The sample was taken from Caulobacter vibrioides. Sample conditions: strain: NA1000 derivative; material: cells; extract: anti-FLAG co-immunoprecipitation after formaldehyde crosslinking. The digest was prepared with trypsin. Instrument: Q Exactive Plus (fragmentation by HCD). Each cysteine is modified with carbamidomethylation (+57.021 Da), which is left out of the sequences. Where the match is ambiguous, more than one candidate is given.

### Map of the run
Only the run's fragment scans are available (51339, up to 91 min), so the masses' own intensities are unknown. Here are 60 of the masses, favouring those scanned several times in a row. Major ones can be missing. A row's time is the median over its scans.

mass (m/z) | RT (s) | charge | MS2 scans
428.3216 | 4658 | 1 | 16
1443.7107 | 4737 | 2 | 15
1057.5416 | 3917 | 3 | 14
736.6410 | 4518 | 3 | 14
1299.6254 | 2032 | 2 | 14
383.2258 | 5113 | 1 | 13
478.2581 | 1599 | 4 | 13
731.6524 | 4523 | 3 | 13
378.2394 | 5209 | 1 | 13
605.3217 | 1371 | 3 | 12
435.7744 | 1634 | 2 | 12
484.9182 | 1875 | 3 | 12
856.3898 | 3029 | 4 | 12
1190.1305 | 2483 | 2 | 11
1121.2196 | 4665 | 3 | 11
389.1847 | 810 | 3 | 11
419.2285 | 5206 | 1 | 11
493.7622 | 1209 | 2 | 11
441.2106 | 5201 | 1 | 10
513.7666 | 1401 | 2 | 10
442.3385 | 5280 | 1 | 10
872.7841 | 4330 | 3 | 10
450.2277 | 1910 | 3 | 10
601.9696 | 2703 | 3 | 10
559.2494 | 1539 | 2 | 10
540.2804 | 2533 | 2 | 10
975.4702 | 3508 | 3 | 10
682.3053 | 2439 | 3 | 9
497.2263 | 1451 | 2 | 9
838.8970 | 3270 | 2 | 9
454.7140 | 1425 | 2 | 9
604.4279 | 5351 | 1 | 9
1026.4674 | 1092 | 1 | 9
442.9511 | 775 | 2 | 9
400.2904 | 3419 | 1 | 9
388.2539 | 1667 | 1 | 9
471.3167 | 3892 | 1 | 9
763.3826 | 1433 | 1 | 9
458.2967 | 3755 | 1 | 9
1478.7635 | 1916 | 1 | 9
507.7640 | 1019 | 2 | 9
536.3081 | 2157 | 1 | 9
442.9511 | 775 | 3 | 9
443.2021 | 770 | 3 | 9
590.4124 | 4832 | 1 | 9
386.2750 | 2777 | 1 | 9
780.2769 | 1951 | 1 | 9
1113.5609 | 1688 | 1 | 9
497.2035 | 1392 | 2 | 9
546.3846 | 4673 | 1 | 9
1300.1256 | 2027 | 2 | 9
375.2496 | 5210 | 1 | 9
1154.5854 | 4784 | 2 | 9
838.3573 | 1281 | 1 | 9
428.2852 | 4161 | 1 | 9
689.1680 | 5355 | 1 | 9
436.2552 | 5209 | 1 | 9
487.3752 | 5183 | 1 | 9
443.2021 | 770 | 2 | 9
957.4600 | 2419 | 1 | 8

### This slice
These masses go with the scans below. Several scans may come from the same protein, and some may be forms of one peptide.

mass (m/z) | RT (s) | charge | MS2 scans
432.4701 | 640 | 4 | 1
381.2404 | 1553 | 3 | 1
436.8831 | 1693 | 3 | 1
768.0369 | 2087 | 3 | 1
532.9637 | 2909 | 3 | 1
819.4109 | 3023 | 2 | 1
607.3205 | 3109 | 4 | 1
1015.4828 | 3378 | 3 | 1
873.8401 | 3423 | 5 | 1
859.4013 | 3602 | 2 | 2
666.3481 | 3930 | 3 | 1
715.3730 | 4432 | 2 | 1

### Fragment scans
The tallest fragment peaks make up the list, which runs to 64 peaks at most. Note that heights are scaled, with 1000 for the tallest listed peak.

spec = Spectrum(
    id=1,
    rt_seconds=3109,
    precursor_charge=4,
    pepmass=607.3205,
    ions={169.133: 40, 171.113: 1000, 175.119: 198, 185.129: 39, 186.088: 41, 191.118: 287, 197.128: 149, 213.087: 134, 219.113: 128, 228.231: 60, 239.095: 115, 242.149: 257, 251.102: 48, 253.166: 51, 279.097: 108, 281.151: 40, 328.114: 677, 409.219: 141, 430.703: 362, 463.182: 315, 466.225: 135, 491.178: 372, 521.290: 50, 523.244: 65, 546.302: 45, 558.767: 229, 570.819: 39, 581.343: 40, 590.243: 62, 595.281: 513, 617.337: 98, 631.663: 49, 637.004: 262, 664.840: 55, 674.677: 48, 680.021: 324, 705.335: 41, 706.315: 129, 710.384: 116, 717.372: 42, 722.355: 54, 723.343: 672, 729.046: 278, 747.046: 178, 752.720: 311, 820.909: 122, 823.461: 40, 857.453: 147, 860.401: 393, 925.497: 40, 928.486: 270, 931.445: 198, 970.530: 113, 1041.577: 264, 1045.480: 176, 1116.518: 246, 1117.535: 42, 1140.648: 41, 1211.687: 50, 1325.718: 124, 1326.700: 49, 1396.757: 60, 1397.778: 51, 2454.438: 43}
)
Top hit: GLAFELRPVDLVANAHQGEAYR
Confidence: high, 99%
From: Maleylpyruvate isomerase (CCNA_03683, A0A0H3CFM6)
Peak annotations:
internal PV-CO	169.133
b2	171.113
y1	175.119
internal LA	185.129
internal AN	186.088
internal AF-CO	191.118
internal PV	197.128
internal AF	219.113
b3	242.149
y3	409.219
y7^2	430.703
y8^2	466.225
y9^2	523.244
internal FELR	546.302
y10^2	558.767
y5	595.281
y17^3	637.004
y12^2	664.840
y18^3	680.021
y6-H2O	705.335
y6-NH3	706.315
y13^2	722.355
y6	723.343
y19^3	729.046
y20^3	752.720
y7	860.401
y8	931.445
y9	1045.480
y10	1116.518
b11	1211.687

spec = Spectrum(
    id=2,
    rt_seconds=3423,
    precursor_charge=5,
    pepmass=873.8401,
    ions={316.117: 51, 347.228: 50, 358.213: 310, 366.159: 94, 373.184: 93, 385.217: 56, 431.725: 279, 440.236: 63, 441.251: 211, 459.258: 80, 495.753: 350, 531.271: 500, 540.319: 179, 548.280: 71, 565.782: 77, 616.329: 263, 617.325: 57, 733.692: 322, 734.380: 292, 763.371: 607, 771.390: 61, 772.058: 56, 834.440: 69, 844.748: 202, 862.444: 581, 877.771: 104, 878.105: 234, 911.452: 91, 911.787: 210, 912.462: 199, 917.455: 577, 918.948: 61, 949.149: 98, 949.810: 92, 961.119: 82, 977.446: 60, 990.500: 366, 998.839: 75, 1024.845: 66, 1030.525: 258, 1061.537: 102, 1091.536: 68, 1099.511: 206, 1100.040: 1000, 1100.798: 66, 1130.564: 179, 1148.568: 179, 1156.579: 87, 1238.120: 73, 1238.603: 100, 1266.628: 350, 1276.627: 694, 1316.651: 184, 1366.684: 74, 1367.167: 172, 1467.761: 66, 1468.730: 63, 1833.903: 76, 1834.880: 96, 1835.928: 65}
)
Top hit: RLDYSQVQASQPFLTVGYIPMHPGPDGIRPAPMEPGDVTK
Confidence: fairly high, 90%
From: L-lysine 6-oxidase (CCNA_00591, A0A0H3C436)
Peak annotations:
y3	347.228
internal PFL	358.213
internal PMH	366.159
y7^2	373.184
b3	385.217
b7^2	431.725
internal PFLT	459.258
b8^2	495.753
b9^2	531.271
b4	548.280
b10-H2O^2	565.782
y6	616.329
y21^3	733.692
y14^2	734.380
b6	763.371
y22^3	771.390
a7	834.440
b22^3	844.748
b7	862.444
y25^3	877.771
y25^3 13C	878.105
y26^3	911.452
y26^3 13C	911.787
y18^2	917.455
y27^3	949.149
b8	990.500
y29^3	1030.525
b9	1061.537
y21-NH3^2	1091.536
y21^2	1100.040
b10-H2O	1130.564
b10	1148.568
y22^2	1156.579
y23^2	1238.120
b22^2	1266.628
b11	1276.627
y26^2	1366.684
y14	1467.761
y18	1833.903

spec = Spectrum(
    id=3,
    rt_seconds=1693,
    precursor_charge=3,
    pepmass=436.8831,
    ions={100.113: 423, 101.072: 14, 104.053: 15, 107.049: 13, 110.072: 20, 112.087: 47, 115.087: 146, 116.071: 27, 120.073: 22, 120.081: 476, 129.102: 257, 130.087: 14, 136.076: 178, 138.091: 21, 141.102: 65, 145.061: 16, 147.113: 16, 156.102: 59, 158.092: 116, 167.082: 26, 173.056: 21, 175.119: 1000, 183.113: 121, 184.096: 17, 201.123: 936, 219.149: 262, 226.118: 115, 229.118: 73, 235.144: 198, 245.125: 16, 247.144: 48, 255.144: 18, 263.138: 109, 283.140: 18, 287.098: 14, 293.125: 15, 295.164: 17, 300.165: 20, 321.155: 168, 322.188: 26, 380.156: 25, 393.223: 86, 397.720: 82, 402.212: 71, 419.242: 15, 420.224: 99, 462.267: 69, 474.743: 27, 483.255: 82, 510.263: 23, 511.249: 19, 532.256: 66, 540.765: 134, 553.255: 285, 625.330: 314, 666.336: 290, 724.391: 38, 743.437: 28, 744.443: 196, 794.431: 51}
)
Top hit: DLDGNKLCAFR
Confidence: high, 99%
From: Glyoxalase family protein (CCNA_01038, A0A0H3C765)
Peak annotations:
imm(R-NH3)	112.087
imm(F)	120.081
internal DG-CO	145.061
y1-NH3	158.092
internal DG	173.056
y1	175.119
a2	201.123
b2	229.118
internal DGN	287.098
internal GNK	300.165
y2	322.188
y3	393.223
y6^2	397.720
y8-NH3^2	474.743
y8^2	483.255
y9-NH3^2	532.256
y9^2	540.765
y4	553.255
y5	666.336
y6	794.431

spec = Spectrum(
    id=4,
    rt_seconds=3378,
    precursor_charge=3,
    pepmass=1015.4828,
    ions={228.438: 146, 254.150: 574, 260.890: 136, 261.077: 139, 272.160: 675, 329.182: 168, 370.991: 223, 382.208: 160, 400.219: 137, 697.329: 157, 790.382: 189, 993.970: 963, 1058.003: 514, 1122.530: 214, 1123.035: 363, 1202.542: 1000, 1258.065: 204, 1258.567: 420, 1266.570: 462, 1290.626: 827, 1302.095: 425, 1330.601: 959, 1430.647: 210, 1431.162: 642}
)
Top hit: AISLGAQCEGAPGVRGDDGPQAFYAAYFR
Confidence: fairly high, 90%
From: Glyoxalase family protein (CCNA_01038, A0A0H3C765)
Peak annotations:
b3-H2O	254.150
b3	272.160
internal SLGA	329.182
y6	790.382
y18^2	993.970
y20^2	1058.003
y21^2	1122.530
y21^2 13C	1123.035
y22^2	1202.542
y23-NH3^2	1258.065
y23-NH3^2 13C	1258.567
y23^2	1266.570
y11	1290.626
y24^2	1302.095
y25^2	1330.601
y27^2	1430.647

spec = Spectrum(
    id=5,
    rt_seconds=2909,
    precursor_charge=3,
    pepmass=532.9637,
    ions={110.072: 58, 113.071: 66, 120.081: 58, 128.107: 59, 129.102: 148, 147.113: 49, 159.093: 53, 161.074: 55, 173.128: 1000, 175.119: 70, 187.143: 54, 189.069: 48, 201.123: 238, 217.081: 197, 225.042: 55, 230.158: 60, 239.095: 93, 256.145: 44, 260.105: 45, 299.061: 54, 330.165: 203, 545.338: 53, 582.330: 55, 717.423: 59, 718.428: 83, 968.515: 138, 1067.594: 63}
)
Top hit: TVTDIVWTVHLANK
Confidence: fairly high, 90%
From: L-lysine 6-oxidase (CCNA_00591, A0A0H3C436)
Peak annotations:
imm(H)	110.072
y1-H2O	129.102
y1	147.113
imm(W)	159.093
a2	173.128
b2	201.123
internal TD	217.081
internal TDI	330.165
y5	582.330
y8	968.515
y9	1067.594

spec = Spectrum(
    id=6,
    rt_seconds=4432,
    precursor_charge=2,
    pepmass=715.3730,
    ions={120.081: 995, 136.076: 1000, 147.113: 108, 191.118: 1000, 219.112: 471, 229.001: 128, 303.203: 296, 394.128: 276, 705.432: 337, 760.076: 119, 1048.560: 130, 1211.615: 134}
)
Top hit: AFYDDLFAAIGVK
Confidence: fairly high, 90%
From: Glyoxalase family protein (CCNA_01038, A0A0H3C765)
Peak annotations:
imm(F)	120.081
imm(Y)	136.076
y1	147.113
a2	191.118
b2	219.112
y3	303.203
y7	705.432
y10	1048.560
y11	1211.615

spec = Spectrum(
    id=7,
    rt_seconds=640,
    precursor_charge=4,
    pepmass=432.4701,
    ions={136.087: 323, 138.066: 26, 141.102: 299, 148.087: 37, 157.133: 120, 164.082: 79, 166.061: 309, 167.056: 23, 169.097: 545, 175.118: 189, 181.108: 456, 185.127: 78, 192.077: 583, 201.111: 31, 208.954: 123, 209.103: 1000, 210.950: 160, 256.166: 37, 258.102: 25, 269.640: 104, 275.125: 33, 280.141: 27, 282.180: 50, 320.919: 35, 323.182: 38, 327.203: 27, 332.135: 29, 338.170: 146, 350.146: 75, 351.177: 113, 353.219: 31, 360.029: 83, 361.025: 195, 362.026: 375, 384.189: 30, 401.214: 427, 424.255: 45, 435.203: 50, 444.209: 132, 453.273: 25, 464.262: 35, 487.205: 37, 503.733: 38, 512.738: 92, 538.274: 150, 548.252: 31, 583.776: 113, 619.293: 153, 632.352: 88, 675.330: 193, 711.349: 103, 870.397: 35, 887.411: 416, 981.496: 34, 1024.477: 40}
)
Top hit: AHPAIAAAHPDHHPER
Confidence: high, 99%
From: Maleylpyruvate isomerase (CCNA_03683, A0A0H3CFM6)
Peak annotations:
internal PA-CO	141.102
internal AI-CO	157.133
internal PA	169.097
y1	175.118
a2	181.108
internal AI	185.127
y3^2	201.111
b2	209.103
internal AIA	256.166
y4^2	269.640
internal HH	275.125
internal AAH	280.141
internal PAI	282.180
internal AIAA	327.203
y5^2	338.170
internal HPD	350.146
internal AAAH	351.177
internal PAIA	353.219
y3-NH3	384.189
y3	401.214
internal PAIAA	424.255
y7-H2O^2	435.203
y7^2	444.209
internal HPDH	487.205
y8-H2O^2	503.733
y8^2	512.738
y4	538.274
y9^2	548.252
y10^2	583.776
y11^2	619.293
b7	632.352
y5	675.330
y13^2	711.349
y7	887.411
y8	1024.477

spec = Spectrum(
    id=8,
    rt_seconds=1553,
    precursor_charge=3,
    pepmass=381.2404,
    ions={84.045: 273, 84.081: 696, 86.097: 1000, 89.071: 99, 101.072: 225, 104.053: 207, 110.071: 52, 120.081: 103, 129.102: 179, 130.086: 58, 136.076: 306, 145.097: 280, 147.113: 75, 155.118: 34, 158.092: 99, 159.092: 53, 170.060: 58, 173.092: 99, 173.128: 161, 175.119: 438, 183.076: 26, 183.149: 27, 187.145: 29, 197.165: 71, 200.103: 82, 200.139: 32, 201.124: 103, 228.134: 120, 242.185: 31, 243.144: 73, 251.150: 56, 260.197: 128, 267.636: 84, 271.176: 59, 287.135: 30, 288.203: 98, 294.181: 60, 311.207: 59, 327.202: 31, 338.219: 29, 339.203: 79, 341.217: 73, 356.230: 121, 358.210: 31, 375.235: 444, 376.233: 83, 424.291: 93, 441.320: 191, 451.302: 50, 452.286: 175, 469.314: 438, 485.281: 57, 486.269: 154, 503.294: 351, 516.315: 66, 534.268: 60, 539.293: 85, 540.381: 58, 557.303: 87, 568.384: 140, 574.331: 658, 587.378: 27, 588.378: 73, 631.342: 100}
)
Top hit: KLNLVAQSIR
Confidence: high, 99%
From: Large ribosomal subunit protein uL22 (rplV, Q9A8U8)
Peak annotations:
imm(Q-NH3)	84.045
imm(K-NH3)	84.081
imm(L/I)	86.097
imm(Q)	101.072
y1-NH3	158.092
internal SI-CO	173.128
y1	175.119
internal AQ	200.103
internal LN-CO	200.139
internal SI	201.124
internal LN	228.134
b2	242.185
y4-H2O^2	243.144
y2-NH3	271.176
internal AQS	287.135
y2	288.203
b6-H2O^2	311.207
internal NLV	327.202
b3-H2O	338.219
b3-NH3	339.203
internal LNL	341.217
b3	356.230
y3-NH3	358.210
y3	375.235
a4	441.320
b4-H2O	451.302
b4-NH3	452.286
b4	469.314
y4-H2O	485.281
y4-NH3	486.269
y4	503.294
y5-NH3	557.303
b5	568.384
y5	574.331

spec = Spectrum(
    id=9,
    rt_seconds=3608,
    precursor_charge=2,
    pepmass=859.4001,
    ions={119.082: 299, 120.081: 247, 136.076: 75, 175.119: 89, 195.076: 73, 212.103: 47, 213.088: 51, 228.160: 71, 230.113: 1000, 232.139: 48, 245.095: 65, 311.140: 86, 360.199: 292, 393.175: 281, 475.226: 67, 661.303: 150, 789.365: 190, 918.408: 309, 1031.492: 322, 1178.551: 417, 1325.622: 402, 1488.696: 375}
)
Top hit: TQYFFLEQWDQGR
Confidence: high, 99%
From: L-lysine 6-oxidase (CCNA_00591, A0A0H3C436)
Peak annotations:
imm(F)	120.081
imm(Y)	136.076
y1	175.119
b2-H2O	212.103
b2-NH3	213.088
b2	230.113
y2	232.139
internal YF	311.140
y3	360.199
b3	393.175
y4	475.226
y5	661.303
y6	789.365
y7	918.408
y8	1031.492
y9	1178.551
y10	1325.622
y11	1488.696

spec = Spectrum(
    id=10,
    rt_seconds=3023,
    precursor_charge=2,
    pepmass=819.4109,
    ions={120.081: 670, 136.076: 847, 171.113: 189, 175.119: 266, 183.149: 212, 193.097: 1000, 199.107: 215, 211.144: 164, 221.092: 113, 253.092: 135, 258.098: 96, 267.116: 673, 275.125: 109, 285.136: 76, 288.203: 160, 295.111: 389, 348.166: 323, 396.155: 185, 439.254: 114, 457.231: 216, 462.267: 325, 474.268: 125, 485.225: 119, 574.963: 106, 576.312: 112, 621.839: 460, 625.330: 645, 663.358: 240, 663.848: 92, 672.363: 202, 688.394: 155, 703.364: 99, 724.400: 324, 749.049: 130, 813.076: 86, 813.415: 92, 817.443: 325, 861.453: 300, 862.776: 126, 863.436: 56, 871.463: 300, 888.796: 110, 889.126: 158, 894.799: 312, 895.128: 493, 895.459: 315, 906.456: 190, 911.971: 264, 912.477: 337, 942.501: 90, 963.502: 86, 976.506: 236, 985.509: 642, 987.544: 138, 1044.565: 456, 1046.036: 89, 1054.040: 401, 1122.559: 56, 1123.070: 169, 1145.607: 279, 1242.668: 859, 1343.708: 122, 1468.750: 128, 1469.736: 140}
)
Top hit: MYTPTGGIETLGELR
Confidence: high, 99%
From: L-lysine 6-oxidase (CCNA_00591, A0A0H3C436)
Peak annotations:
imm(Y)	136.076
y1	175.119
a2	267.116
y2	288.203
b2	295.111
b3	396.155
y4	474.268
y12^2	621.839
y13-H2O^2	663.358
y13-NH3^2	663.848
y13^2	672.363
y6	688.394
y7	817.443
y9	987.544
y10	1044.565
y11	1145.607
y12	1242.668
y13	1343.708

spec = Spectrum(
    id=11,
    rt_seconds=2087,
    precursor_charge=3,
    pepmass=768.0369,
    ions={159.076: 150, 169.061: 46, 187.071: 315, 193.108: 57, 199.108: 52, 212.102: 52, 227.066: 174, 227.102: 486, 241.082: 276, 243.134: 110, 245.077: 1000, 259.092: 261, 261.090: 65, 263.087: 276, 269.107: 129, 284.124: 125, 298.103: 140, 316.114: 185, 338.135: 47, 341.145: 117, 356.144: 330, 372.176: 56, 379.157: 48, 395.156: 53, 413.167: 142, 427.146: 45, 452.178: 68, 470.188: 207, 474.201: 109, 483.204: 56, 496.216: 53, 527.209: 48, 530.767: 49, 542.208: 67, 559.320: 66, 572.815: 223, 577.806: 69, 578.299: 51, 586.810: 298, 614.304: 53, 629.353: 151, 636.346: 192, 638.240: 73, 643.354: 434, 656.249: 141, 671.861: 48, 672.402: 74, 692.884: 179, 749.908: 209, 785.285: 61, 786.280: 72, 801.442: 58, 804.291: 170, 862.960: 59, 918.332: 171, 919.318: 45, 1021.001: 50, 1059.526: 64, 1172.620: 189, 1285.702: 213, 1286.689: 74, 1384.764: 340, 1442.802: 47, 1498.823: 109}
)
Top hit: KSSQKIEEELLVGGPEEGEED
Confidence: high, 99%
From: Protein RecA (recA, B8H3I7)
Peak annotations:
internal EG-CO	159.076
internal EG-H2O	169.061
internal EG	187.071
b2-NH3	199.108
internal GGP	212.102
internal PE	227.102
internal EE-H2O	241.082
internal IE	243.134
y2-H2O	245.077
internal EE	259.092
y2	263.087
internal GPE	284.124
internal EEG-H2O	298.103
internal EEG	316.114
internal PEE-H2O	338.135
internal GGPE	341.145
internal PEE	356.144
internal IEE	372.176
internal GPEE	413.167
internal PEEGE	542.208
b5	559.320
b10-H2O^2	577.806
b10-NH3^2	578.299
b10^2	586.810
b11^2	643.354
b6	672.402
b12^2	692.884
b14^2	749.908
y7-H2O	786.280
b7	801.442
y7	804.291
b16^2	862.960
y9	918.332
b9	1059.526
b10	1172.620
b11	1285.702
b12	1384.764
b14	1498.823

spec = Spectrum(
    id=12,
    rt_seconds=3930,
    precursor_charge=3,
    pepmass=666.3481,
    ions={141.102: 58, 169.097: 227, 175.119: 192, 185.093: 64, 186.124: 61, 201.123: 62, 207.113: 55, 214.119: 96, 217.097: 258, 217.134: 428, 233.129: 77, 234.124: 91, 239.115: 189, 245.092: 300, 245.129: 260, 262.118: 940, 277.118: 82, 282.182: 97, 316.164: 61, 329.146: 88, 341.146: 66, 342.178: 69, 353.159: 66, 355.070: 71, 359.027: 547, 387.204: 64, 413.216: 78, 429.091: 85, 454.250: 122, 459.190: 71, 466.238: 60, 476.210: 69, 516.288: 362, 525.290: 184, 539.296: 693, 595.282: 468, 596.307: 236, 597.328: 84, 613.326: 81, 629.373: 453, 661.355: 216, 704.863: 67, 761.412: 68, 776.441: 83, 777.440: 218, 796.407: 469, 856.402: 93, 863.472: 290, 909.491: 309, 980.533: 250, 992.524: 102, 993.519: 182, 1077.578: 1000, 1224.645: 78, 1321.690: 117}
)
Top hit: FNVDLSPFPALEAAAAHAR
Confidence: high, 99%
From: Maleylpyruvate isomerase (CCNA_03683, A0A0H3CFM6)
Peak annotations:
internal PA-CO	141.102
internal PA	169.097
y1	175.119
internal SP	185.093
internal NV-CO	186.124
internal LS	201.123
internal NV	214.119
internal PF-CO	217.134
a2	234.124
b2-NH3	245.092
internal PF	245.129
b2	262.118
internal PAL	282.182
internal FPA	316.164
internal NVD	329.146
internal PFPA	413.216
y4	454.250
b4-NH3	459.190
b4	476.210
y5	525.290
y11^2	539.296
y13^2	661.355
y14^2	704.863
y15^2	761.412
y8	796.407
y9	909.491
y10	980.533
y11	1077.578
y12	1224.645
y13	1321.690
Apparently also in the isolation window: THNLEPYFESFINNLR, 3+, precursor 665.33. Ions: b2 239.115, b3 353.159, b4 466.238, y4 516.288, b5 595.282, y5 629.373, y6 776.441, y7 863.472

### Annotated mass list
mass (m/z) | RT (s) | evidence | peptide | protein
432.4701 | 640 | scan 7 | AHPAIAAAHPDHHPER | Maleylpyruvate isomerase (A0A0H3CFM6)
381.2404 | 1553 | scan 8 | KLNLVAQSIR | rplV
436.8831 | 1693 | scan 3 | DLDGNKLCAFR | Glyoxalase family protein (A0A0H3C765)
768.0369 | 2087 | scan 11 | KSSQKIEEELLVGGPEEGEED | recA
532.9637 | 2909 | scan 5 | TVTDIVWTVHLANK | L-lysine 6-oxidase (A0A0H3C436)
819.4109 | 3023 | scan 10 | MYTPTGGIETLGELR | L-lysine 6-oxidase (A0A0H3C436)
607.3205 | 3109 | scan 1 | GLAFELRPVDLVANAHQGEAYR | Maleylpyruvate isomerase (A0A0H3CFM6)
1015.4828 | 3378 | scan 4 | AISLGAQCEGAPGVRGDDGPQAFYAAYFR | Glyoxalase family protein (A0A0H3C765)
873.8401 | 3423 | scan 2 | RLDYSQVQASQPFLTVGYIPMHPGPDGIRPAPMEPGDVTK | L-lysine 6-oxidase (A0A0H3C436)
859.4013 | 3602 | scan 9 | TQYFFLEQWDQGR | L-lysine 6-oxidase (A0A0H3C436)
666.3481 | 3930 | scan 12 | FNVDLSPFPALEAAAAHAR | Maleylpyruvate isomerase (A0A0H3CFM6)
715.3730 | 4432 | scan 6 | AFYDDLFAAIGVK | Glyoxalase family protein (A0A0H3C765)

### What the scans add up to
- Scans 1, 7 and 12: 3 peptides of Maleylpyruvate isomerase (CCNA_03683, A0A0H3CFM6). These scans cover residues 25-46 and 176-210 of its 210 residues.
- Scans 2, 5, 9 and 10: 4 peptides of L-lysine 6-oxidase (CCNA_00591, A0A0H3C436). These scans cover residues 113-126, 222-236, 443-455 and 517-556 of its 687 residues.
- Scans 3, 4 and 6: 3 peptides of Glyoxalase family protein (CCNA_01038, A0A0H3C765). These scans cover residues 17-29 and 86-125 of its 129 residues.